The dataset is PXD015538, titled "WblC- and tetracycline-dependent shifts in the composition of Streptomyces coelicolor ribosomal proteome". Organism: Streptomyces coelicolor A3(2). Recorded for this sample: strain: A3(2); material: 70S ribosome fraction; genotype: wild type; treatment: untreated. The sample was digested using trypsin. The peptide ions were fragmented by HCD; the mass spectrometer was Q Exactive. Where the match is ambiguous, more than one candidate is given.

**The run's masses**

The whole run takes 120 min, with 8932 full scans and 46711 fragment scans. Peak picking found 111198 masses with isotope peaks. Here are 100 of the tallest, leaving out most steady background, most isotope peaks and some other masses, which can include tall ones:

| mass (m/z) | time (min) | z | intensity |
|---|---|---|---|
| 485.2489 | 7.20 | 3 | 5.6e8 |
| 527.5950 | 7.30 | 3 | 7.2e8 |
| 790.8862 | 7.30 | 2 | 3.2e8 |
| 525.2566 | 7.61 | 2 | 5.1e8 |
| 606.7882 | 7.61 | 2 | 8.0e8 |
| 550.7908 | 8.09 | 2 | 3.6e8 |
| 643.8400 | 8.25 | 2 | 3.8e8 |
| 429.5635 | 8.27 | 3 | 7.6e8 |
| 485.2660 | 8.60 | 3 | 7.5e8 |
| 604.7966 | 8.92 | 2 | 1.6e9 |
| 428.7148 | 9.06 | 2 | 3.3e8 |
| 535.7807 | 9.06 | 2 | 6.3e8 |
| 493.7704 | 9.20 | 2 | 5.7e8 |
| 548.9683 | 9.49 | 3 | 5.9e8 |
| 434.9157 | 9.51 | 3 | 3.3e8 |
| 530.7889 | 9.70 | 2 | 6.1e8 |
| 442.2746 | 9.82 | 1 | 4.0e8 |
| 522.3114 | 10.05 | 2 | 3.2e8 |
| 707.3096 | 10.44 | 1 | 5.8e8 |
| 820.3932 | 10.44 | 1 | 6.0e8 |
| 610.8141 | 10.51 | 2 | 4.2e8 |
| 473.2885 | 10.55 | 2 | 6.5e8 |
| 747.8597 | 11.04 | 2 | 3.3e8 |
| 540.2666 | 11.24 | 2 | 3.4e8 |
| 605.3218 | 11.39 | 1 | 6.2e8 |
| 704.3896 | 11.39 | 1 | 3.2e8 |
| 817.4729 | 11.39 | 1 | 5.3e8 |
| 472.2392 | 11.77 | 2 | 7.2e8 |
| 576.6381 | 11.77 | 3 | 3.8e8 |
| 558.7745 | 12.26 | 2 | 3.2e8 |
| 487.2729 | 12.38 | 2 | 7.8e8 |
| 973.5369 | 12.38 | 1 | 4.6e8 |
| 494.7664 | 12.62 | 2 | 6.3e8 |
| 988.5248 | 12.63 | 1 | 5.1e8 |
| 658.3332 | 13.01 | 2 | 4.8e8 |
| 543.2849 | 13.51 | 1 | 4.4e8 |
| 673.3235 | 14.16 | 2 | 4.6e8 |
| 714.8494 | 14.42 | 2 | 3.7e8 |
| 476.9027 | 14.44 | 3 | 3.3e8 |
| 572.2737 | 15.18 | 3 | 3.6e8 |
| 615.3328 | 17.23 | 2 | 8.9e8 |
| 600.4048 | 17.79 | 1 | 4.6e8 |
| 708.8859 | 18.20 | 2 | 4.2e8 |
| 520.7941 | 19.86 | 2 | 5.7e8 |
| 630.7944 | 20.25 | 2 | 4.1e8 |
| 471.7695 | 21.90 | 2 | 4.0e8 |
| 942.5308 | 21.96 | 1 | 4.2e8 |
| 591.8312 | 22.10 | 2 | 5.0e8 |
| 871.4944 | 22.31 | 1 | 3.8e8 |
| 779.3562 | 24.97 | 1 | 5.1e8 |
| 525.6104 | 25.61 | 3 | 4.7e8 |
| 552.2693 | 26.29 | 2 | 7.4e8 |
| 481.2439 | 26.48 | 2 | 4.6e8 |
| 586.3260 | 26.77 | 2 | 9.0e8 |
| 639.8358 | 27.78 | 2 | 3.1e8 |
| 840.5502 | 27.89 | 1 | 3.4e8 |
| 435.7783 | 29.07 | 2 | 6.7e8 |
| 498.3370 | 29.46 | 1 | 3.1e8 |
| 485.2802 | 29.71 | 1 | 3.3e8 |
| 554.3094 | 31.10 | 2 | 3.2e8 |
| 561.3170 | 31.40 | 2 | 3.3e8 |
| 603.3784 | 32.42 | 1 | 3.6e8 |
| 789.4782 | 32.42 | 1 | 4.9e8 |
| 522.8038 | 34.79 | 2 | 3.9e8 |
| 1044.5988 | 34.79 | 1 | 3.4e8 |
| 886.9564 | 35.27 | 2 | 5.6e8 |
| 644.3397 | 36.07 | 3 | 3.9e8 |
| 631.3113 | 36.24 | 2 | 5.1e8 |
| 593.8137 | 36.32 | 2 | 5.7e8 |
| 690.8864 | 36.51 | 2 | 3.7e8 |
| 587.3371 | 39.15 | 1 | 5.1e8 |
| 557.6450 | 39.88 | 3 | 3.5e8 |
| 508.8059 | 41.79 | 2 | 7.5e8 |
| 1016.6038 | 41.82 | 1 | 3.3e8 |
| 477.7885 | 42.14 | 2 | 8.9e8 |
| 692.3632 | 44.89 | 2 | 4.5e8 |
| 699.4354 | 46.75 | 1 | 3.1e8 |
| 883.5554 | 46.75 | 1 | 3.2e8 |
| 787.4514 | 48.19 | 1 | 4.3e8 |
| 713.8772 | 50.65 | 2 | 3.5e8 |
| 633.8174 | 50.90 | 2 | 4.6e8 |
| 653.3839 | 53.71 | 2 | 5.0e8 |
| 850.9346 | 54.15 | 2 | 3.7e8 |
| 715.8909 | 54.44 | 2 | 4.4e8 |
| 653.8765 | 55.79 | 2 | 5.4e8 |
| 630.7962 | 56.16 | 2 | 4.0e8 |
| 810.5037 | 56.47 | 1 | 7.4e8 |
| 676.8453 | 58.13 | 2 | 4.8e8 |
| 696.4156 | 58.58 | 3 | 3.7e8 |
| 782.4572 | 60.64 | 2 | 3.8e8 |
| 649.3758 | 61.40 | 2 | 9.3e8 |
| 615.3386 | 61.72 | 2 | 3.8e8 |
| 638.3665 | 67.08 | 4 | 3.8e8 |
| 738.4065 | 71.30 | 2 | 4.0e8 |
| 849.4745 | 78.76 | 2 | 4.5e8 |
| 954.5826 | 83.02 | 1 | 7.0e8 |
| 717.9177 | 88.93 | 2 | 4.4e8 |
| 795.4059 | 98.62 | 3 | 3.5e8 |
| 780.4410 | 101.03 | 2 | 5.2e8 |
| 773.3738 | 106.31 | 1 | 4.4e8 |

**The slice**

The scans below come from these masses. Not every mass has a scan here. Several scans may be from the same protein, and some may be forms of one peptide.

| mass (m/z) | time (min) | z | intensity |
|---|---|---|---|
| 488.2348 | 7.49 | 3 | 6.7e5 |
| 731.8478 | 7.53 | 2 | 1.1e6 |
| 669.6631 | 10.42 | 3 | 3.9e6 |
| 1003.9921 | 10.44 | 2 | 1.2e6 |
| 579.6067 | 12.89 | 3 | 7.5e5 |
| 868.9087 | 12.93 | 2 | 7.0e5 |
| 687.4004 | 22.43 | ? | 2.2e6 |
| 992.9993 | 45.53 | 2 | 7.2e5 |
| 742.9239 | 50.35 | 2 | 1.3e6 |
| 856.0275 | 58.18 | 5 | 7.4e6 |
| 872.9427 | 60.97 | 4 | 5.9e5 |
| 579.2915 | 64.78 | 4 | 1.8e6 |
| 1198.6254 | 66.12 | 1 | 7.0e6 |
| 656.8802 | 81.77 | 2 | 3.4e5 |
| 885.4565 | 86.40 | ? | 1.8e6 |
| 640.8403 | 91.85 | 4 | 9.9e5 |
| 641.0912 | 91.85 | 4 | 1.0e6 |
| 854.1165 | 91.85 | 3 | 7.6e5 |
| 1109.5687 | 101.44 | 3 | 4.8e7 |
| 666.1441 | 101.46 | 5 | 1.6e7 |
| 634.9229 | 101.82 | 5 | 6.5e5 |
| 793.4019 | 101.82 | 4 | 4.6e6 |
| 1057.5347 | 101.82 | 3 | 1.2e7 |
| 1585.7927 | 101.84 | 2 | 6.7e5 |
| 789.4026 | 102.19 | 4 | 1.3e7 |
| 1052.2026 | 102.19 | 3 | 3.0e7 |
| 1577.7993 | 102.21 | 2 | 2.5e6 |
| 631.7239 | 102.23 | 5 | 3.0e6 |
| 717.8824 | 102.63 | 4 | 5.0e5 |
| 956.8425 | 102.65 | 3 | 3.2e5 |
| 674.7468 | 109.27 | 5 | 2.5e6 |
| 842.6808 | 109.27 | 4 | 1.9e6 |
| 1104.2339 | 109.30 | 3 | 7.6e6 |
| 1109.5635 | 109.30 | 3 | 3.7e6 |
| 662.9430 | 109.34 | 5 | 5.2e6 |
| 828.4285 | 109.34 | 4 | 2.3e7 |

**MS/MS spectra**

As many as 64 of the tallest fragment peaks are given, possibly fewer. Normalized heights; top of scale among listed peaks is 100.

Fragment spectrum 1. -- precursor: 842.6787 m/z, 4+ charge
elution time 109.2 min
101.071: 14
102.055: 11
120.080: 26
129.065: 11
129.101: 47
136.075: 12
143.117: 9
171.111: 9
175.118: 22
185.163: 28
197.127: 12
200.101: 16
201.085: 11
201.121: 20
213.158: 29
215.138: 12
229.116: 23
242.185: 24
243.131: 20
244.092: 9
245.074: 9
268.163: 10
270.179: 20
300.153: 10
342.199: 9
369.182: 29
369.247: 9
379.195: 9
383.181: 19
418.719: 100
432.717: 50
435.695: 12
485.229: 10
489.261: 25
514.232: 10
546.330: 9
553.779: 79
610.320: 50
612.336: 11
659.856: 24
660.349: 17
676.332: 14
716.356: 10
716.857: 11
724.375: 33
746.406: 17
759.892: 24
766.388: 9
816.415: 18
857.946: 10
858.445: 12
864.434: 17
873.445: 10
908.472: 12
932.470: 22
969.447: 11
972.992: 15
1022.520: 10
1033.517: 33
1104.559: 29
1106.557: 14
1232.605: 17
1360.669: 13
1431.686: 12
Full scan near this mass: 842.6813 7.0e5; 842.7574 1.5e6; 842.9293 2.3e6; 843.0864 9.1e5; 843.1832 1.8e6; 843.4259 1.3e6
Peptide call: RGDNAPM[Carbamidomethyl]AVIELVEALTVAQQATGEAEAATKR
Chance of being right: 0.70
Alternatives: other - 0.30
Source protein: Large ribosomal subunit protein bL17 (rplQ, O86775), if the peptide is right
Annotated peaks: 1033.517 -> y(10) | 1104.559 -> y(11) | 932.470 -> y(9) | 175.118 -> y(1) | 816.415 -> y(16) 2+ | 864.434 -> y(17)-NH3 2+ | 1232.605 -> y(12) | 746.406 -> y(7) | 972.992 -> y(19) 2+ | 101.071 -> immonium Q | 1360.669 -> y(13) | 908.472 -> y(18) 2+ | 435.695 -> b(8) 2+ | 969.447 -> b(9) | 716.857 -> y(14) 2+ isotope | 102.055 -> immonium E | 514.232 -> b(5) | 300.153 -> internal-VEA | 716.356 -> y(14) 2+ | 1022.520 -> y(20) 2+ | 485.229 -> b(9) 2+ | 546.330 -> y(5) | 342.199 -> internal-VIE

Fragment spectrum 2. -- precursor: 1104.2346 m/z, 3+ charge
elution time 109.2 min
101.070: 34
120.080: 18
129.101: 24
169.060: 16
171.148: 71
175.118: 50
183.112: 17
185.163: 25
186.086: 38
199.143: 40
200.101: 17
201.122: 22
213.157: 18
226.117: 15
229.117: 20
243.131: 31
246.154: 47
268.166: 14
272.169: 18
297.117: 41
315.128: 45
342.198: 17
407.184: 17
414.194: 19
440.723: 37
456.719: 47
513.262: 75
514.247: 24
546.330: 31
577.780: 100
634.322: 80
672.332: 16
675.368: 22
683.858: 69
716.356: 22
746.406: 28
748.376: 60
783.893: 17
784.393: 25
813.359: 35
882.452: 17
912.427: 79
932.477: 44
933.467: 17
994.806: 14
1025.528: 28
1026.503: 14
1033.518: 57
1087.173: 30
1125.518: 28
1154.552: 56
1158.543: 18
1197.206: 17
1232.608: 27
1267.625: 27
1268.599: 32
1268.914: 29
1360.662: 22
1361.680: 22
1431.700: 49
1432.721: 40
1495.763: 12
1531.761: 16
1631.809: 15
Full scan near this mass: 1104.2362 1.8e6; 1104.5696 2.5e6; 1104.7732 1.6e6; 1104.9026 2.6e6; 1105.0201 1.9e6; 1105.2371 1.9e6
Peptide call: RGDNAPMAVIELVEALTVAQQATGEAEAATKR
Chance of being right: 0.99
Source protein: Large ribosomal subunit protein bL17 (rplQ, O86775)
Annotated peaks: 577.780 -> b(11) 2+ | 634.322 -> b(12) 2+ | 912.427 -> b(9) | 513.262 -> b(10) 2+ | 683.858 -> b(13) 2+ | 748.376 -> b(14) 2+ | 1033.518 -> y(10) | 1154.552 -> b(11) | 175.118 -> y(1) | 1431.700 -> y(14) | 456.719 -> b(9) 2+ | 932.477 -> y(9) | 186.086 -> internal-NA | 813.359 -> b(8) | 101.070 -> immonium Q | 546.330 -> y(5) | 243.131 -> internal-IE | 1025.528 -> b(10) | 746.406 -> y(7) | 1267.625 -> b(12) | 1232.608 -> y(12) | 185.163 -> internal-VI-CO | 784.393 -> b(15) 2+ isotope | 201.122 -> internal-TV | 716.356 -> y(14) 2+ | 1360.662 -> y(13) | 675.368 -> y(6) | 229.117 -> internal-VE | 213.157 -> internal-VI | 342.198 -> internal-VIE | 783.893 -> b(15) 2+ | 200.101 -> internal-AQ | 882.452 -> b(17)-NH3 2+ | 407.184 -> b(8) 2+ | 183.112 -> internal-TV-H2O | 672.332 -> y(13)-NH3 2+ | 1631.809 -> y(16) | 1495.763 -> b(14)

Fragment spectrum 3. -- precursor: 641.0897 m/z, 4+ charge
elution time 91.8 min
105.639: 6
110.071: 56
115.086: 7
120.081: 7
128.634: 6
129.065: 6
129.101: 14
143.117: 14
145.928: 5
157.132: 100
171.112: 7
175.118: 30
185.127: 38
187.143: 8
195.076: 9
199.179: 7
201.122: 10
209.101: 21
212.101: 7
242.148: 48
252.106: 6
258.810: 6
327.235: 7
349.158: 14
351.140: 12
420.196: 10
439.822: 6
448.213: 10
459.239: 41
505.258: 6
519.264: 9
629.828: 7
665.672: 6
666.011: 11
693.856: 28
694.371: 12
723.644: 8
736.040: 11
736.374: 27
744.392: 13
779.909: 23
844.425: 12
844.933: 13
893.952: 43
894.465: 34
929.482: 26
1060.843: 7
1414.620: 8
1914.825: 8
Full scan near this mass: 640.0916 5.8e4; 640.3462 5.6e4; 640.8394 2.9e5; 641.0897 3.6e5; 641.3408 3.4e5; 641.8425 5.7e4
Peptide call: ALGLPNHAVEATGALLDALREGSER at M+1
Chance of being right: 0.98
Source protein: DAGKc domain-containing protein (SCO5241, Q9F3M0)
Annotated peaks: 157.132 -> a(2) | 110.071 -> immonium H | 242.148 -> b(3) | 893.952 -> y(17) 2+ | 459.239 -> y(8) 2+ | 185.127 -> b(2) | 175.118 -> y(1) | 693.856 -> y(13) 2+ | 736.374 -> y(21) 3+ isotope | 929.482 -> y(18) 2+ | 779.909 -> y(15) 2+ | 209.101 -> internal-HA | 143.117 -> internal-LG-CO | 349.158 -> internal-PNH | 744.392 -> y(14) 2+ | 844.933 -> y(16) 2+ isotope | 844.425 -> y(16) 2+ | 666.011 -> y(19) 3+ isotope | 736.040 -> y(21) 3+ | 420.196 -> internal-PNHA | 448.213 -> y(4) | 519.264 -> internal-PNHAV | 212.101 -> internal-PN | 629.828 -> y(11) 2+ | 171.112 -> internal-LG | 252.106 -> internal-NH | 665.672 -> y(19) 3+ | 129.065 -> internal-GA

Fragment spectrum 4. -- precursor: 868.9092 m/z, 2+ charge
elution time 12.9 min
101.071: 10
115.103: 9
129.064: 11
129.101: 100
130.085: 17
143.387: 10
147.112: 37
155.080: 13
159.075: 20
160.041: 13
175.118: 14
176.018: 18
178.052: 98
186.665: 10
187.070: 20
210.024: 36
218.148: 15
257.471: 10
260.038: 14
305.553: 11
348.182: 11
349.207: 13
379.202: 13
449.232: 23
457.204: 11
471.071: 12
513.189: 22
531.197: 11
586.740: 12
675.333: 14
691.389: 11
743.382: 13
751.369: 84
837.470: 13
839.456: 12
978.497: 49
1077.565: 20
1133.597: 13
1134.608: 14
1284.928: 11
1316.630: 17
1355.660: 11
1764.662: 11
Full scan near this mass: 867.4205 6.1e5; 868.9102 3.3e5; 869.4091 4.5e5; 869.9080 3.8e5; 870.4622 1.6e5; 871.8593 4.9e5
Peptide call: DAEGSAEVSEAKVDTTK
Chance of being right: 0.90
Source protein: Large ribosomal subunit protein bL17 (rplQ, O86775)
Annotated peaks: 129.101 -> y(1)-H2O | 978.497 -> y(9) | 147.112 -> y(1) | 513.189 -> b(6)-H2O | 1077.565 -> y(10) | 159.075 -> a(2) | 187.070 -> b(2) | 130.085 -> y(1)-NH3 | 349.207 -> y(3) | 691.389 -> y(6) | 531.197 -> b(6)

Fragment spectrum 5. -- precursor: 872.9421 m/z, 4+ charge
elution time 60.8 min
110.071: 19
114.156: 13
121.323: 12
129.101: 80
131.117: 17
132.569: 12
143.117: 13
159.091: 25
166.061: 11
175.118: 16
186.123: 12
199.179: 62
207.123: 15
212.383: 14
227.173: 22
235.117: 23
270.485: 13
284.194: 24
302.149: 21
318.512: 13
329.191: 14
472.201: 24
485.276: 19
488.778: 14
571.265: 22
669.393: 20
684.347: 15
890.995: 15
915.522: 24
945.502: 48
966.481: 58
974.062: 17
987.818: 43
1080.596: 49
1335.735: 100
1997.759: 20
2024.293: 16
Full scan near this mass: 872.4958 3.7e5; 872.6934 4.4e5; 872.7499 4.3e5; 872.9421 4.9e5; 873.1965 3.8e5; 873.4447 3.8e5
Peptide call: no peptide assigned

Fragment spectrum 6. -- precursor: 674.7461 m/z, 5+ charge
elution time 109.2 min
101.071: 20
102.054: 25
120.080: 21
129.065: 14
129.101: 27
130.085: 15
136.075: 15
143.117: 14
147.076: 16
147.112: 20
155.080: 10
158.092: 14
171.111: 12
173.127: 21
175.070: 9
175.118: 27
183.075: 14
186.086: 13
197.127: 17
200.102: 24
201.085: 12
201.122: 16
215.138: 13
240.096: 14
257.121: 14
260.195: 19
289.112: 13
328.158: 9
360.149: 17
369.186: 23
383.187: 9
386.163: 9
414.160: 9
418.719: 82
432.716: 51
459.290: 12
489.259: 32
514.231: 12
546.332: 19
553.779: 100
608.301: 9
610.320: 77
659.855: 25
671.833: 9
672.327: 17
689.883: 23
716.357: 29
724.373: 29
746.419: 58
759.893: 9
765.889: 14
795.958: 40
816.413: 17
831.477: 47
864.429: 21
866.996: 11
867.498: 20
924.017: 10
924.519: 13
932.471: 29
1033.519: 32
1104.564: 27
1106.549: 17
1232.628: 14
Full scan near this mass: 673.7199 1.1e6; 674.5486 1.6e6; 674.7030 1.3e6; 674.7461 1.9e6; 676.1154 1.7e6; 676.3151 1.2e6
Peptide call: no reliable match

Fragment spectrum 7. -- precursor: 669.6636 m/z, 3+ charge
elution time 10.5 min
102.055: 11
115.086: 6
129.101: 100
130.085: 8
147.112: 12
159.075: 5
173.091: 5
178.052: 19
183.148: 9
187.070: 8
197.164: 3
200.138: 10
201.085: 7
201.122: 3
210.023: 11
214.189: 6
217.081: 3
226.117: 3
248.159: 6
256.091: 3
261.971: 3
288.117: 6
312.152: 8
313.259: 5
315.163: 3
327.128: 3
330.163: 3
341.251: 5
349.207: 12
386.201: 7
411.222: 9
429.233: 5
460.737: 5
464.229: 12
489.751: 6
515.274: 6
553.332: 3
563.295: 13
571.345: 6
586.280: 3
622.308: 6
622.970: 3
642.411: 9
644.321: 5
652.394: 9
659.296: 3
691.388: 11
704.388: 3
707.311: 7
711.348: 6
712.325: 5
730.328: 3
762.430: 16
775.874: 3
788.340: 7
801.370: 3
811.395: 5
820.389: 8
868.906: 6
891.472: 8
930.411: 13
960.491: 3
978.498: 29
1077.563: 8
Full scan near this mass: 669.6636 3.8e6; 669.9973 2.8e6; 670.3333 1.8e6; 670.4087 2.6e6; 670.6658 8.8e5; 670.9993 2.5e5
Relative to scan 4, this peptide measures about 270.17 Da heavier. The peaks in common include that scan's y(1), y(3), y(6), y(9) and y(10). Shifted by that mass: that scan's b(6) to 801.370 (b(9) here).
Peptide call: AAKDAEGSAEVSEAKVDTTK
Chance of being right: 0.99
Source protein: Large ribosomal subunit protein bL17 (rplQ, O86775)
Annotated peaks: 129.101 -> y(1)-H2O | 978.498 -> y(9) | 762.430 -> y(7) | 930.411 -> b(10) | 563.295 -> y(5) | 349.207 -> y(3) | 464.229 -> y(4) | 147.112 -> y(1) | 102.055 -> immonium E | 691.388 -> y(6) | 1077.563 -> y(10) | 891.472 -> y(8) | 130.085 -> y(1)-NH3 | 386.201 -> b(4) | 868.906 -> y(17) 2+ | 288.117 -> internal-SAE | 622.308 -> y(18) 3+ | 711.348 -> y(14) 2+ | 248.159 -> y(2) | 489.751 -> y(9) 2+ | 115.086 -> a(2) | 811.395 -> y(16) 2+ | 712.325 -> b(8)-H2O | 801.370 -> b(9) | 960.491 -> y(9)-H2O | 775.874 -> y(15) 2+ | 315.163 -> internal-AKD | 586.280 -> b(6) | 730.328 -> b(8)

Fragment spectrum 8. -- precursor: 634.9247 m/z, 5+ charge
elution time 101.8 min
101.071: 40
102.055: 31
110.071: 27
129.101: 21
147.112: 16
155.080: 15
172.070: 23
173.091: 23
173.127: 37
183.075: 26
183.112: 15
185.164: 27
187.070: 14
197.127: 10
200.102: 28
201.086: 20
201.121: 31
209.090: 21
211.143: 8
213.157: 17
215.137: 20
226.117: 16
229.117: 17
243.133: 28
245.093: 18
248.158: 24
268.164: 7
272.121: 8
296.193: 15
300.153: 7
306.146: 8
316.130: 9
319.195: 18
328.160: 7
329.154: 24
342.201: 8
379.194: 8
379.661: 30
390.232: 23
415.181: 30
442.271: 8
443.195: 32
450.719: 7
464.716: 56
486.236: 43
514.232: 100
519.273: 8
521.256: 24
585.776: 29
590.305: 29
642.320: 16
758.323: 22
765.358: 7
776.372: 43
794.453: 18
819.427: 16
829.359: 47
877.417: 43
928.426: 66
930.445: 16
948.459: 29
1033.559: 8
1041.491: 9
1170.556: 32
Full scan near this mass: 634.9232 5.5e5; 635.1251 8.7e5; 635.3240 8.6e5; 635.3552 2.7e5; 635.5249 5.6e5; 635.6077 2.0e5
Peptide call: RGDNAPM[Oxidation]AVIELVEALTVAQQATGEAEAATK
Chance of being right: 0.99
Source protein: Large ribosomal subunit protein bL17 (rplQ, O86775)
Annotated peaks: 514.232 -> b(5) | 928.426 -> b(9) | 464.716 -> b(9) 2+ | 829.359 -> b(8) | 877.417 -> y(9) | 776.372 -> y(8) | 486.236 -> a(5) | 101.071 -> immonium Q | 173.127 -> internal-TV-CO | 443.195 -> b(4) | 1170.556 -> b(11) | 102.055 -> immonium E | 201.121 -> internal-TV | 415.181 -> b(8) 2+ | 379.661 -> b(7) 2+ | 585.776 -> b(11) 2+ | 590.305 -> y(6) | 948.459 -> y(10) | 200.102 -> internal-AQ | 243.133 -> internal-IE | 185.164 -> internal-VI-CO | 183.075 -> internal-EA-H2O | 248.158 -> y(2) | 521.256 -> b(10) 2+ | 329.154 -> b(3) | 390.232 -> y(4) | 173.091 -> internal-AT | 758.323 -> b(7) | 129.101 -> y(1)-H2O | 215.137 -> internal-LT | 201.086 -> internal-EA | 245.093 -> internal-PM[Oxidation] | 319.195 -> y(3) | 213.157 -> internal-VI | 229.117 -> internal-VE | 930.445 -> y(10)-H2O | 147.112 -> y(1) | 642.320 -> b(12) 2+ | 155.080 -> internal-AT-H2O | 183.112 -> internal-TV-H2O | 187.070 -> internal-GE | 197.127 -> internal-LT-H2O | 316.130 -> internal-APM[Oxidation] | 519.273 -> y(5) | 272.121 -> internal-AEA | 342.201 -> internal-VIE | 306.146 -> b(6) 2+ | 328.160 -> internal-AQQ | 765.358 -> b(8)-CH4SO | 300.153 -> internal-VEA

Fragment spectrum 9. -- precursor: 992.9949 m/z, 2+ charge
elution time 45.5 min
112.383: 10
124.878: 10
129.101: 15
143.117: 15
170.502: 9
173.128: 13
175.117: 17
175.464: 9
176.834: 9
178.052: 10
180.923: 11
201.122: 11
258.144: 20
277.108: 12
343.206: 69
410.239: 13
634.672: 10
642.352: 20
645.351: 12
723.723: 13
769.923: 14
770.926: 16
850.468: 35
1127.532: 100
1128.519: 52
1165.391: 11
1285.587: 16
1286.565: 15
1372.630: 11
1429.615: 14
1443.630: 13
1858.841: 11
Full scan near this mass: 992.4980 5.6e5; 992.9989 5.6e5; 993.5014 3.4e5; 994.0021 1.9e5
Peptide call: TVGLGLASGTPGSEDEAVPAR at M+1
Chance of being right: 0.90
Source protein: DAGKc domain-containing protein (SCO5241, Q9F3M0)
Annotated peaks: 1127.532 -> y(11) | 343.206 -> y(3) | 258.144 -> b(3) | 642.352 -> y(6) | 175.117 -> y(1) | 1285.587 -> y(13) | 173.128 -> a(2) | 410.239 -> b(5)-H2O | 1372.630 -> y(14) | 201.122 -> b(2)

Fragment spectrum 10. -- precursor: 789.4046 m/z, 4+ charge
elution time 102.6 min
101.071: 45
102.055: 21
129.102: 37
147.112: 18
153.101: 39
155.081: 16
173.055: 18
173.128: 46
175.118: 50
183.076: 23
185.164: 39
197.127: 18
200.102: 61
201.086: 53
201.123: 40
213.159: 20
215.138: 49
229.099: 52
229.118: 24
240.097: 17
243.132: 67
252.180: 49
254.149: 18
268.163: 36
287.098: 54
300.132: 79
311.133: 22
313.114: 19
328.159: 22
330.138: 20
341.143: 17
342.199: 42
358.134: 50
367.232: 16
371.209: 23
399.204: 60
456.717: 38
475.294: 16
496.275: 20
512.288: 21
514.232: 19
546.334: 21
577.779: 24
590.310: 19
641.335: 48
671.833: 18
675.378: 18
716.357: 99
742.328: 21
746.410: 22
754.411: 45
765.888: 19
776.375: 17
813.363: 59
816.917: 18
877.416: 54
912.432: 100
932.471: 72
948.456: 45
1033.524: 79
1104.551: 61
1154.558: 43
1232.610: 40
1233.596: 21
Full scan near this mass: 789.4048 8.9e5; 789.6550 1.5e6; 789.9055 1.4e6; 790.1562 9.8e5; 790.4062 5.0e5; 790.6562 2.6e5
Relative to scan 2, the neutral mass is about 156.09 Da lighter. Shared peaks include scan 2's y(1), y(5), y(6), y(7), y(9), y(10), y(12) and y(14) 2+.
Peptide call: GDNAPMAVIELVEALTVAQQATGEAEAATKR
Chance of being right: 0.75
Alternatives: RGDNAPMAVIELVEALTVAQQATGEAEAATK - 0.15
Source protein: Large ribosomal subunit protein bL17 (rplQ, O86775), if the peptide is right
Annotated peaks, taking the likeliest candidate: 716.357 -> y(14) 2+ | 1033.524 -> y(10) | 932.471 -> y(9) | 1104.551 -> y(11) | 399.204 -> internal-PMAV | 287.098 -> b(3) | 175.118 -> y(1) | 358.134 -> b(4) | 101.071 -> immonium Q | 342.199 -> internal-VIE | 1232.610 -> y(12) | 746.410 -> y(7) | 328.159 -> internal-AQQ | 546.334 -> y(5) | 102.055 -> immonium E | 512.288 -> internal-PMAVI | 330.138 -> a(4) | 765.888 -> y(15) 2+ | 671.833 -> y(13)-H2O 2+ | 675.378 -> y(6) | 173.055 -> b(2) | 475.294 -> y(4)

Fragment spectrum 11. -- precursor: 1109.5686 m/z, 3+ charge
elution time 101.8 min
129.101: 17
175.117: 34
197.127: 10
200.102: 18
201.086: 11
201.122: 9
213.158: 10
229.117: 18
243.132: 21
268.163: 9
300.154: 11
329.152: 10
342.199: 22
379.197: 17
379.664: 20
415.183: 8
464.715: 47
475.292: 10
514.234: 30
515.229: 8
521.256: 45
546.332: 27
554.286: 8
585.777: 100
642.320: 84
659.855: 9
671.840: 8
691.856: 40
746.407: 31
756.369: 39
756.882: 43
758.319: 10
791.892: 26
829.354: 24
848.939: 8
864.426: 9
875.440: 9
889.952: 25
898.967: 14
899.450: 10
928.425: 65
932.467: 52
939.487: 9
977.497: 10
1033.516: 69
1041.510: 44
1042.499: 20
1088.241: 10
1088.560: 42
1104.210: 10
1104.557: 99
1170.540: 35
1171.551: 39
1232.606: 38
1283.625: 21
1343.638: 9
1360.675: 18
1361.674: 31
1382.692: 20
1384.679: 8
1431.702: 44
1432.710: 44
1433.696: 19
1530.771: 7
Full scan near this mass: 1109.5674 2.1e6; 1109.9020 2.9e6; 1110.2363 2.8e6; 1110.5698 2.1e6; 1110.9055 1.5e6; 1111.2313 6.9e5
Against scan 2, the neutral mass is about 16.00 Da heavier. Recurring here: that scan's y(1), y(5), y(7), y(9), y(10), y(12), y(13) and y(14). Shifted by that mass, divided by the ion's charge: scan 2's b(8) to 829.354, b(8) 2+ to 415.183, b(9) to 928.425, b(9) 2+ to 464.715, b(10) to 1041.510.
Peptide call: RGDNAPM[Oxidation]AVIELVEALTVAQQATGEAEAATKR
Chance of being right: 0.99
Source protein: Large ribosomal subunit protein bL17 (rplQ, O86775)
Annotated peaks: 585.777 -> b(11) 2+ | 1104.557 -> y(11) | 642.320 -> b(12) 2+ | 1033.516 -> y(10) | 928.425 -> b(9) | 932.467 -> y(9) | 464.715 -> b(9) 2+ | 521.256 -> b(10) 2+ | 1041.510 -> b(10) | 1432.710 -> y(14) isotope | 1431.702 -> y(14) | 756.882 -> y(15)-H2O 2+ | 691.856 -> b(13) 2+ | 756.369 -> b(14) 2+ | 1171.551 -> b(11) isotope | 1232.606 -> y(12) | 1170.540 -> b(11) | 175.117 -> y(1) | 746.407 -> y(7) | 514.234 -> b(5) | 546.332 -> y(5) | 791.892 -> b(15) 2+ | 889.952 -> b(17)-H2O 2+ | 829.354 -> b(8) | 342.199 -> internal-VIE | 1283.625 -> b(12) | 243.132 -> internal-IE | 1382.692 -> b(13) | 379.664 -> b(7) 2+ | 229.117 -> internal-VE | 200.102 -> internal-AQ | 1360.675 -> y(13) | 898.967 -> b(17) 2+ | 300.154 -> internal-VEA | 201.086 -> internal-EA | 758.319 -> b(7) | 329.152 -> b(3) | 213.158 -> internal-VI | 475.292 -> y(4) | 899.450 -> y(18)-H2O 2+ | 864.426 -> y(17)-NH3 2+ | 939.487 -> b(18)-H2O 2+ | 1343.638 -> y(13)-NH3 | 875.440 -> y(8) | 201.122 -> internal-TV | 671.840 -> y(13)-H2O 2+ | 415.183 -> b(8) 2+ | 1530.771 -> y(15)

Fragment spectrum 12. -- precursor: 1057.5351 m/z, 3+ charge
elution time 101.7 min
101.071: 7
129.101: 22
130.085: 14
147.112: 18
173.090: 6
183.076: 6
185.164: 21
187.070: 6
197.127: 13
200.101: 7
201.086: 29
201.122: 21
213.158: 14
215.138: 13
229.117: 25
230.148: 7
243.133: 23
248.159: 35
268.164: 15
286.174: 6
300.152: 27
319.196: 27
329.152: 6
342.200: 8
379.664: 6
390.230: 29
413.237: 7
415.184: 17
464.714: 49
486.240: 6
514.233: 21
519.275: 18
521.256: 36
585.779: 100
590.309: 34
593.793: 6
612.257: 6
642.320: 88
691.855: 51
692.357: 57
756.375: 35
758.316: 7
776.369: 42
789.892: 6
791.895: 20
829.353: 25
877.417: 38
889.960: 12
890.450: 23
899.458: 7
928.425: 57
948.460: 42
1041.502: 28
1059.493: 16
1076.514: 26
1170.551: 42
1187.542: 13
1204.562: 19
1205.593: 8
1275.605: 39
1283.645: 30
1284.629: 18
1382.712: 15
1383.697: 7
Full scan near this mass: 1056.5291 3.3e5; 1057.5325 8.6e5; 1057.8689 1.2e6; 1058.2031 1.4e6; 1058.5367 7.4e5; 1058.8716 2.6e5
Same neutral mass as scan 8, at another charge and at about the same time. The peaks in common include that scan's y(2), y(3), y(4), y(5), y(6), y(8), y(9) and y(10).
Peptide call: RGDNAPM[Oxidation]AVIELVEALTVAQQATGEAEAATK
Chance of being right: 0.99
Source protein: Large ribosomal subunit protein bL17 (rplQ, O86775)
Annotated peaks: 585.779 -> b(11) 2+ | 642.320 -> b(12) 2+ | 692.357 -> b(13) 2+ isotope | 928.425 -> b(9) | 691.855 -> b(13) 2+ | 464.714 -> b(9) 2+ | 776.369 -> y(8) | 948.460 -> y(10) | 1170.551 -> b(11) | 1275.605 -> y(13) | 877.417 -> y(9) | 521.256 -> b(10) 2+ | 248.159 -> y(2) | 756.375 -> b(14) 2+ | 590.309 -> y(6) | 1283.645 -> b(12) | 201.086 -> internal-EA | 390.230 -> y(4) | 1041.502 -> b(10) | 300.152 -> internal-VEA | 319.196 -> y(3) | 1076.514 -> y(11) | 229.117 -> internal-VE | 829.353 -> b(8) | 890.450 -> b(17)-NH3 2+ | 243.133 -> internal-IE | 129.101 -> y(1)-H2O | 201.122 -> internal-TV | 514.233 -> b(5) | 185.164 -> internal-VI-CO | 791.895 -> b(15) 2+ | 1204.562 -> y(12) | 147.112 -> y(1) | 519.275 -> y(5) | 415.184 -> b(8) 2+ | 1059.493 -> y(11)-NH3 | 268.164 -> internal-ALT-H2O | 1382.712 -> b(13) | 213.158 -> internal-VI | 130.085 -> y(1)-NH3 | 1187.542 -> y(12)-NH3 | 215.138 -> internal-LT | 197.127 -> internal-LT-H2O | 889.960 -> b(17)-H2O 2+ | 342.200 -> internal-VIE | 200.101 -> internal-AQ | 413.237 -> internal-AVIE | 101.071 -> immonium Q | 758.316 -> b(7) | 230.148 -> y(2)-H2O | 173.090 -> internal-AT | 379.664 -> b(7) 2+ | 329.152 -> b(3) | 486.240 -> a(5) | 593.793 -> y(12)-H2O 2+ | 286.174 -> internal-ALT | 183.076 -> internal-EA-H2O | 187.070 -> internal-GE

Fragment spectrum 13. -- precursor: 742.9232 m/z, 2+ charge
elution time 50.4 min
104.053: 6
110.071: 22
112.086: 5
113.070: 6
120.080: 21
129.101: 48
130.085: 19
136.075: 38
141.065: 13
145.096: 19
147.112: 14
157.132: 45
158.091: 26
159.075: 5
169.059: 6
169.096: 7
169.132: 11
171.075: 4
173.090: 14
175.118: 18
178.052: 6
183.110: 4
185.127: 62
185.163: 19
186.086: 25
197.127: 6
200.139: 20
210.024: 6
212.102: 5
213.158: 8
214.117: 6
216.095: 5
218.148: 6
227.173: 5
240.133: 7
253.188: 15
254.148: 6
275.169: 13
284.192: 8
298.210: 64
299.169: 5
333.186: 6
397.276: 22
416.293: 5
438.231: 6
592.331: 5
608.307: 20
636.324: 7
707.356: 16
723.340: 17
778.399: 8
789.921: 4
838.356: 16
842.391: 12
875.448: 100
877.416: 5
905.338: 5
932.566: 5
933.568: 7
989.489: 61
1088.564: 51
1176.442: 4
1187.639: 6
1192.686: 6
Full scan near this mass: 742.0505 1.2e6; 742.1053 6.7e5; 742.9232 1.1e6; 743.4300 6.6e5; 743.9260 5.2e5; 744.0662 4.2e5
Peptide call: ALLVVNPAATTTSAR
Chance of being right: 0.99
Source protein: DAGKc domain-containing protein (SCO5241, Q9F3M0)
Annotated peaks: 875.448 -> y(9) | 298.210 -> b(3) | 185.127 -> b(2) | 989.489 -> y(10) | 1088.564 -> y(11) | 157.132 -> a(2) | 158.091 -> y(1)-NH3 | 397.276 -> b(4) | 145.096 -> internal-AT-CO | 185.163 -> internal-LV-CO | 175.118 -> y(1) | 707.356 -> y(7) | 173.090 -> internal-AT | 141.065 -> internal-SA-H2O | 213.158 -> internal-LV | 778.399 -> y(8) | 636.324 -> y(6) | 240.133 -> internal-PAA | 169.096 -> internal-PA | 333.186 -> y(3) | 1187.639 -> y(12) | 438.231 -> y(9) 2+ | 214.117 -> internal-VN | 112.086 -> immonium R-NH3 | 212.102 -> internal-NP | 159.075 -> internal-SA | 932.566 -> b(10)-H2O | 227.173 -> internal-LL

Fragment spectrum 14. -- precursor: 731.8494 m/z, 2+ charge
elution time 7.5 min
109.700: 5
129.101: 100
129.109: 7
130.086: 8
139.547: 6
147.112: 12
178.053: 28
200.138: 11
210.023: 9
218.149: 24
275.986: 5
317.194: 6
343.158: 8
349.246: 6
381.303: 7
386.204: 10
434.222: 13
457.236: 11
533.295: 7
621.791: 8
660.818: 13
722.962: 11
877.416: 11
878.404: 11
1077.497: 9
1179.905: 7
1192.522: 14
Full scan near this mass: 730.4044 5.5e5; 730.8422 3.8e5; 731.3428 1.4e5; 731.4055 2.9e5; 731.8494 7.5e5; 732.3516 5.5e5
Against scan 7, this peptide measures about 544.28 Da lighter. Recurring here: that scan's b(4) and y(1). Moved by the same mass: that scan's y(7) to 218.149 (y(2) here), y(9) to 434.222 (y(4) here).
Peptide call: AAKDAEGSAEVSEAK
Chance of being right: 0.99
Source protein: Large ribosomal subunit protein bL17 (rplQ, O86775)
Annotated peaks: 129.101 -> y(1)-H2O | 218.149 -> y(2) | 1192.522 -> y(12) | 434.222 -> y(4) | 660.818 -> y(13) 2+ | 147.112 -> y(1) | 200.138 -> y(2)-H2O | 877.416 -> y(9) | 457.236 -> b(5) | 386.204 -> b(4) | 1077.497 -> y(11) | 130.086 -> y(1)-NH3 | 533.295 -> y(5)

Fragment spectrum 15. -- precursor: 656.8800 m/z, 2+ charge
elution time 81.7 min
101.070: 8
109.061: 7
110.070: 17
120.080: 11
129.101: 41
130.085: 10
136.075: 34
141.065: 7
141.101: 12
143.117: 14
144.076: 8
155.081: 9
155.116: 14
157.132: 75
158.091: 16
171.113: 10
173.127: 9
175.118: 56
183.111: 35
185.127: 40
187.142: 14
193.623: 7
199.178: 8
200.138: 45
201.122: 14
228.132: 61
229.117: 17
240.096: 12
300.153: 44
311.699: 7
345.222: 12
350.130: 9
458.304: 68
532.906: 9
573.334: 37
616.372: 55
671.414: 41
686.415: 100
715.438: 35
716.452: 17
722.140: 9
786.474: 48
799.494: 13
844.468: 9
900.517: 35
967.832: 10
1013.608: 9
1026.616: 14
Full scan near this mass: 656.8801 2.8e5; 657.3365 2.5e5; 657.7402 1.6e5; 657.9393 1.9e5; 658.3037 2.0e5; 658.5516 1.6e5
Peptide call: ALDLNAVSGILAR
Chance of being right: 0.99
Source protein: ATP-dependent 6-phosphofructokinase 2 (pfkA2, Q9L1L8)
Annotated peaks: 157.132 -> a(2) | 175.118 -> y(1) | 616.372 -> y(6) | 786.474 -> y(8) | 300.153 -> b(3) | 185.127 -> b(2) | 900.517 -> y(9) | 715.438 -> y(7) | 158.091 -> y(1)-NH3 | 1013.608 -> y(10)

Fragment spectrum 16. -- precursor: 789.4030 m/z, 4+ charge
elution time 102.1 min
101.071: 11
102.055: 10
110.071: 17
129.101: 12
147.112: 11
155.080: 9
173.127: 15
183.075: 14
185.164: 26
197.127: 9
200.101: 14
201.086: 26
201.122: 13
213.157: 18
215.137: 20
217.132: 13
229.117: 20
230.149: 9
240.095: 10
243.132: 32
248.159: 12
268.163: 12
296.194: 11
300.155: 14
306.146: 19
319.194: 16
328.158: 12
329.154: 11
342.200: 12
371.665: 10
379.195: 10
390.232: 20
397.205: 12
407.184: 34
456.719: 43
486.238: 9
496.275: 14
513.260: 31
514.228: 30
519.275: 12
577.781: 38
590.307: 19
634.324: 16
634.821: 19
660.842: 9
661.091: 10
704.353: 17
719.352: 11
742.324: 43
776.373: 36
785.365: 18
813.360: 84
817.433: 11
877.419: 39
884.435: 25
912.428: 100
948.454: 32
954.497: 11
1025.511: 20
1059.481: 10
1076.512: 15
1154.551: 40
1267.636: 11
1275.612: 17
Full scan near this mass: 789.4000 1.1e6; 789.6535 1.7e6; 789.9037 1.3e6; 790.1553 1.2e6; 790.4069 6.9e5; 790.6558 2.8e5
Compared with scan 12, the neutral mass is about 16.00 Da lighter. Shared peaks include scan 12's y(4), y(5), y(6), y(8), y(9), y(10), y(11) and y(13). Moved by the same mass, divided by the ion's charge: scan 12's b(7) to 742.324, b(7) 2+ to 371.665, b(8) to 813.360, b(8) 2+ to 407.184, b(9) to 912.428.
Peptide call: RGDNAPMAVIELVEALTVAQQATGEAEAATK
Chance of being right: 0.99
Source protein: Large ribosomal subunit protein bL17 (rplQ, O86775)
Annotated peaks: 912.428 -> b(9) | 813.360 -> b(8) | 456.719 -> b(9) 2+ | 742.324 -> b(7) | 1154.551 -> b(11) | 877.419 -> y(9) | 577.781 -> b(11) 2+ | 776.373 -> y(8) | 407.184 -> b(8) 2+ | 243.132 -> internal-IE | 948.454 -> y(10) | 513.260 -> b(10) 2+ | 514.228 -> b(5) | 201.086 -> internal-EA | 185.164 -> internal-VI-CO | 884.435 -> a(9) | 215.137 -> internal-LT | 1025.511 -> b(10) | 390.232 -> y(4) | 229.117 -> internal-VE | 590.307 -> y(6) | 634.821 -> b(12) 2+ isotope | 306.146 -> b(6) 2+ | 213.157 -> internal-VI | 785.365 -> a(8) | 1275.612 -> y(13) | 319.194 -> y(3) | 634.324 -> b(12) 2+ | 1076.512 -> y(11) | 173.127 -> internal-TV-CO | 183.075 -> internal-EA-H2O | 300.155 -> internal-VEA | 200.101 -> internal-AQ | 201.122 -> internal-TV | 328.158 -> internal-AQQ | 519.275 -> y(5) | 129.101 -> y(1)-H2O | 248.159 -> y(2) | 342.200 -> internal-VIE | 147.112 -> y(1) | 101.071 -> immonium Q | 719.352 -> y(7) | 1267.636 -> b(12) | 329.154 -> b(3) | 1059.481 -> y(11)-NH3 | 102.055 -> immonium E | 371.665 -> b(7) 2+ | 197.127 -> internal-LT-H2O | 486.238 -> a(5) | 230.149 -> y(2)-H2O

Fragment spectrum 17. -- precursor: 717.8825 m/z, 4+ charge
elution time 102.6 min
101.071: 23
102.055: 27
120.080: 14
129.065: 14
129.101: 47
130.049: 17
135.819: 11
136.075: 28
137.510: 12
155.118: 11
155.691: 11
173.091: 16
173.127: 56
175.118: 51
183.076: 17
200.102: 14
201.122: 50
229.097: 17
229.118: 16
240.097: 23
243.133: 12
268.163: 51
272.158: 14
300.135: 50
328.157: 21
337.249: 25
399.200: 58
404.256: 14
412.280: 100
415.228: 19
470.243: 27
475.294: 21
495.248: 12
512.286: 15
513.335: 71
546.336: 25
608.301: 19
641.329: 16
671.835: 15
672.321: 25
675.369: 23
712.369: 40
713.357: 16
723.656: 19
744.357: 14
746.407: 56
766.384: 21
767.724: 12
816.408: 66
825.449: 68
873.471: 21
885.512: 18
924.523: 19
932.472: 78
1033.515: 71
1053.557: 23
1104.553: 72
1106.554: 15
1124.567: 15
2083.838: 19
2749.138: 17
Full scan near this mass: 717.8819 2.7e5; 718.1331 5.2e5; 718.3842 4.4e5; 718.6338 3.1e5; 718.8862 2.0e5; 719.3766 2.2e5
Against scan 2, this peptide measures about 442.18 Da lighter. Recurring here: that scan's y(1), y(5), y(6), y(7), y(9) and y(10). Moved by the same mass: that scan's b(9) to 470.243 (b(5) here), b(11) to 712.369 (b(7) here), b(12) to 825.449 (b(8) here).
Peptide call: APMAVIELVEALTVAQQATGEAEAATKR
Chance of being right: 0.98
Source protein: Large ribosomal subunit protein bL17 (rplQ, O86775)
Annotated peaks: 932.472 -> y(9) | 1104.553 -> y(11) | 1033.515 -> y(10) | 825.449 -> b(8) | 816.408 -> y(16) 2+ | 399.200 -> internal-PMAV | 173.127 -> internal-TV-CO | 746.407 -> y(7) | 175.118 -> y(1) | 300.135 -> b(3) | 201.122 -> internal-TV | 712.369 -> b(7) | 102.055 -> immonium E | 470.243 -> b(5) | 672.321 -> y(13)-NH3 2+ | 546.336 -> y(5) | 1053.557 -> b(10) | 675.369 -> y(6) | 101.071 -> immonium Q | 475.294 -> y(4) | 328.157 -> internal-AQQ | 924.523 -> b(9) | 608.301 -> y(12)-NH3 2+ | 229.097 -> internal-PM | 173.091 -> internal-AT | 229.118 -> internal-VE | 641.329 -> internal-PMAVIE | 671.835 -> y(13)-H2O 2+ | 512.286 -> internal-PMAVI | 200.102 -> internal-AQ | 272.158 -> internal-TVA | 404.256 -> y(3) | 243.133 -> internal-IE

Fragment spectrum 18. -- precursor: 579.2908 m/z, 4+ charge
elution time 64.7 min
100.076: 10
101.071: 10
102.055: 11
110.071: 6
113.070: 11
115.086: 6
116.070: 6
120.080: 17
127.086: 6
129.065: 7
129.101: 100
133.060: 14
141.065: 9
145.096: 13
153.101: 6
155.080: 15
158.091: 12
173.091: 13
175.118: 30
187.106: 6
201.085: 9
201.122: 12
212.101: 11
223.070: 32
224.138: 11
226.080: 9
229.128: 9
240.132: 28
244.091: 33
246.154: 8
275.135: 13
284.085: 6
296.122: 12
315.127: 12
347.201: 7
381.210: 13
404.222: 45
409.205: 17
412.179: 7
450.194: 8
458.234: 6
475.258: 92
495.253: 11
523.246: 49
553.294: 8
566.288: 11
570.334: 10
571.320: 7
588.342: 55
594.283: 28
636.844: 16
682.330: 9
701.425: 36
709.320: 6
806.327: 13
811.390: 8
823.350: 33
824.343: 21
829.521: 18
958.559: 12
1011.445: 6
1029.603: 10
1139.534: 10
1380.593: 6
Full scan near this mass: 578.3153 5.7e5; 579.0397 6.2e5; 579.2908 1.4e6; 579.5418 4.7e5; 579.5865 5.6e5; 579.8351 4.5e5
Peptide call: unknown

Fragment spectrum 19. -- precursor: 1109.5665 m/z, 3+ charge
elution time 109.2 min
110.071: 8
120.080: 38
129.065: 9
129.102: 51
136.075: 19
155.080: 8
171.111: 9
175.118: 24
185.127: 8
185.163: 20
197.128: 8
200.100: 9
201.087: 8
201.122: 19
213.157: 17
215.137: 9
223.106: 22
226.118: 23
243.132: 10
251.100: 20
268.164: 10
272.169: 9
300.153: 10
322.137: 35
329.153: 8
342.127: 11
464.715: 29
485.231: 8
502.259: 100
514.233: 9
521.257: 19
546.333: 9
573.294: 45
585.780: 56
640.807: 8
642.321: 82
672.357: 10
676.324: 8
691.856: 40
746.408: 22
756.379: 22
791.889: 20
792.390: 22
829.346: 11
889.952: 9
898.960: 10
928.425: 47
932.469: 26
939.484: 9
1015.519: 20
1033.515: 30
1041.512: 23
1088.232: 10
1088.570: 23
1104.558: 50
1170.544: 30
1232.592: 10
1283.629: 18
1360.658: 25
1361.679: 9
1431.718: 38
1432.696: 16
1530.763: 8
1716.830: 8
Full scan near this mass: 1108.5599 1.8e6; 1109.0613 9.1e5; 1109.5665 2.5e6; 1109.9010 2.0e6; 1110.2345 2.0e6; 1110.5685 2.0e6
The same precursor as scan 11, but 7 min later. Shared peaks include that scan's y(7), y(9), y(10), y(11), y(12), y(13), y(14) and y(15).
Peptide call: RGDNAPM[Oxidation]AVIELVEALTVAQQATGEAEAATKR
Chance of being right: 0.99
Source protein: Large ribosomal subunit protein bL17 (rplQ, O86775)
Annotated peaks: 642.321 -> b(12) 2+ | 585.780 -> b(11) 2+ | 1104.558 -> y(11) | 928.425 -> b(9) | 691.856 -> b(13) 2+ | 1431.718 -> y(14) | 1170.544 -> b(11) | 1033.515 -> y(10) | 464.715 -> b(9) 2+ | 932.469 -> y(9) | 1360.658 -> y(13) | 175.118 -> y(1) | 1041.512 -> b(10) | 1088.570 -> prec-CH4SO 3+ isotope | 746.408 -> y(7) | 756.379 -> b(14) 2+ | 792.390 -> b(15) 2+ isotope | 185.163 -> internal-VI-CO | 1015.519 -> y(10)-H2O | 791.889 -> b(15) 2+ | 521.257 -> b(10) 2+ | 201.122 -> internal-TV | 1283.629 -> b(12) | 213.157 -> internal-VI | 829.346 -> b(8) | 1088.232 -> prec-CH4SO 3+ | 300.153 -> internal-VEA | 243.132 -> internal-IE | 1232.592 -> y(12) | 898.960 -> b(17) 2+ | 889.952 -> b(17)-H2O 2+ | 939.484 -> b(18)-H2O 2+ | 546.333 -> y(5) | 215.137 -> internal-LT | 514.233 -> b(5) | 171.111 -> internal-AV | 200.100 -> internal-AQ | 197.128 -> internal-LT-H2O | 201.087 -> internal-EA | 329.153 -> b(3) | 185.127 -> internal-AL | 1530.763 -> y(15)

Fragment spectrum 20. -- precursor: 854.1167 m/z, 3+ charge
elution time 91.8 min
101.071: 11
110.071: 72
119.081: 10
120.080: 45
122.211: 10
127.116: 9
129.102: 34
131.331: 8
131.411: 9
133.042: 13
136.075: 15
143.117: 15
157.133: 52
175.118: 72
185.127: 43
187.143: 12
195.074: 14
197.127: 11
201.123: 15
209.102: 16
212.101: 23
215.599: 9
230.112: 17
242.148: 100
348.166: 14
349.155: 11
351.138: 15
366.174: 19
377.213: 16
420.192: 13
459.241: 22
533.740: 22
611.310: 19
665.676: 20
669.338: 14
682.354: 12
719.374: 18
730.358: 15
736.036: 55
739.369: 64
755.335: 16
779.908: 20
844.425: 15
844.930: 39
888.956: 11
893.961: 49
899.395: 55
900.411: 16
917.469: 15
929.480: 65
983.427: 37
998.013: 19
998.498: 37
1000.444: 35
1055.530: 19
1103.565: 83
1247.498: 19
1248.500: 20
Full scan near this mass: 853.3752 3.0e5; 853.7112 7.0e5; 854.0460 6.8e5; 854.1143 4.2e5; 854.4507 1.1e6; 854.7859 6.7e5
Peptide call: ALGLPNHAVEATGALLDALREGSER
Chance of being right: 0.90
Source protein: DAGKc domain-containing protein (SCO5241, Q9F3M0)
Annotated peaks: 242.148 -> b(3) | 1103.565 -> y(21) 2+ | 110.071 -> immonium H | 175.118 -> y(1) | 929.480 -> y(18) 2+ | 157.133 -> a(2) | 893.961 -> y(17) 2+ | 185.127 -> b(2) | 212.101 -> internal-PN | 459.241 -> y(8) 2+ | 779.908 -> y(15) 2+ | 998.013 -> y(19) 2+ | 230.112 -> internal-ATG | 209.102 -> internal-HA | 917.469 -> y(8) | 844.425 -> y(16) 2+
Probably co-isolated: DIHPEYVETQVSC[Carbamidomethyl]TC[Carbamidomethyl]GASFTTR/3 at m/z 853.38, with 366.174 -> b(3) | 377.213 -> y(3) | 611.310 -> y(5) | 739.369 -> y(7) | 755.335 -> b(6) | 899.395 -> y(8) | 1000.444 -> y(9) | 1247.498 -> y(11)

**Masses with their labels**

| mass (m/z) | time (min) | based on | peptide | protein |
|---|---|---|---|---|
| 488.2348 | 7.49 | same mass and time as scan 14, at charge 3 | AAKDAEGSAEVSEAK | rplQ |
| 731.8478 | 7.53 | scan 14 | AAKDAEGSAEVSEAK | rplQ |
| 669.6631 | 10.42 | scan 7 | AAKDAEGSAEVSEAKVDTTK | rplQ |
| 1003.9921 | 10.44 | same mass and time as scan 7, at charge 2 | AAKDAEGSAEVSEAKVDTTK | rplQ |
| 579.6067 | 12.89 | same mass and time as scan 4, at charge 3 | DAEGSAEVSEAKVDTTK | rplQ |
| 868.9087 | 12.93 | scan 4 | DAEGSAEVSEAKVDTTK | rplQ |
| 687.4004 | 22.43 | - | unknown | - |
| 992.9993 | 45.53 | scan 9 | TVGLGLASGTPGSEDEAVPAR at M+1 | DAGKc domain-containing protein (Q9F3M0) |
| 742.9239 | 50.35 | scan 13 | ALLVVNPAATTTSAR | DAGKc domain-containing protein (Q9F3M0) |
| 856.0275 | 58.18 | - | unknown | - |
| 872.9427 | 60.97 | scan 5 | unknown | - |
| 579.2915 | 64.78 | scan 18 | unknown | - |
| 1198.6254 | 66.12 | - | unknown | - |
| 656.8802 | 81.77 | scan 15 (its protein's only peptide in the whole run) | ALDLNAVSGILAR | pfkA2 (rests on one peptide) |
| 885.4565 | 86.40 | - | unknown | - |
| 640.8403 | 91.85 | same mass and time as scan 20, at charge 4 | ALGLPNHAVEATGALLDALREGSER | DAGKc domain-containing protein (Q9F3M0) |
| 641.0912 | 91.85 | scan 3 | ALGLPNHAVEATGALLDALREGSER at M+1 | DAGKc domain-containing protein (Q9F3M0) |
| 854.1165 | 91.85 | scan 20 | ALGLPNHAVEATGALLDALREGSER | DAGKc domain-containing protein (Q9F3M0) |
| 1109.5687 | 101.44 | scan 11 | RGDNAPM[Oxidation]AVIELVEALTVAQQATGEAEAATKR | rplQ |
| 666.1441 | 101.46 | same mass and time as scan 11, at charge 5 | RGDNAPM[Oxidation]AVIELVEALTVAQQATGEAEAATKR | rplQ |
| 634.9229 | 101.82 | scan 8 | RGDNAPM[Oxidation]AVIELVEALTVAQQATGEAEAATK | rplQ |
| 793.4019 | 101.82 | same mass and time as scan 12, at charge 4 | RGDNAPM[Oxidation]AVIELVEALTVAQQATGEAEAATK | rplQ |
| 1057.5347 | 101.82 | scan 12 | RGDNAPM[Oxidation]AVIELVEALTVAQQATGEAEAATK | rplQ |
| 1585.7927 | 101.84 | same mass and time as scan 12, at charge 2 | RGDNAPM[Oxidation]AVIELVEALTVAQQATGEAEAATK | rplQ |
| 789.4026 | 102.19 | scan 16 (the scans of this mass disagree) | RGDNAPMAVIELVEALTVAQQATGEAEAATK | rplQ |
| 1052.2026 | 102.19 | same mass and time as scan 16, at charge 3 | RGDNAPMAVIELVEALTVAQQATGEAEAATK | rplQ |
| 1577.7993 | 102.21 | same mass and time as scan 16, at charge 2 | RGDNAPMAVIELVEALTVAQQATGEAEAATK | rplQ |
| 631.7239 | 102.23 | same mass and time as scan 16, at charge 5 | RGDNAPMAVIELVEALTVAQQATGEAEAATK | rplQ |
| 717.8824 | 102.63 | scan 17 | APMAVIELVEALTVAQQATGEAEAATKR | rplQ |
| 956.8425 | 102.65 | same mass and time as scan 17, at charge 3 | APMAVIELVEALTVAQQATGEAEAATKR | rplQ |
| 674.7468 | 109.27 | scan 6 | unknown | - |
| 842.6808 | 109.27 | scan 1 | RGDNAPM[Carbamidomethyl]AVIELVEALTVAQQATGEAEAATKR (uncertain) | rplQ, if the peptide is right |
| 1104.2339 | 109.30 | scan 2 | RGDNAPMAVIELVEALTVAQQATGEAEAATKR | rplQ |
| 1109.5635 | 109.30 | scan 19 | RGDNAPM[Oxidation]AVIELVEALTVAQQATGEAEAATKR | rplQ |
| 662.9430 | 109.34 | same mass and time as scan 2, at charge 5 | RGDNAPMAVIELVEALTVAQQATGEAEAATKR | rplQ |
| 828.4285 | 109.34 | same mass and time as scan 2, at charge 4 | RGDNAPMAVIELVEALTVAQQATGEAEAATKR | rplQ |

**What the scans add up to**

- Scans 2, 4, 7, 8, 11, 12, 14, 16, 17 and 19: 6 peptides of Large ribosomal subunit protein bL17 (rplQ, O86775). These scans cover residues 104-155 of its 168 residues. Scans 1 and 10 may belong here too.
- Scans 3, 9, 13 and 20: 3 peptides of DAGKc domain-containing protein (SCO5241, Q9F3M0). These scans cover residues 3-17 and 102-147 of its 322 residues.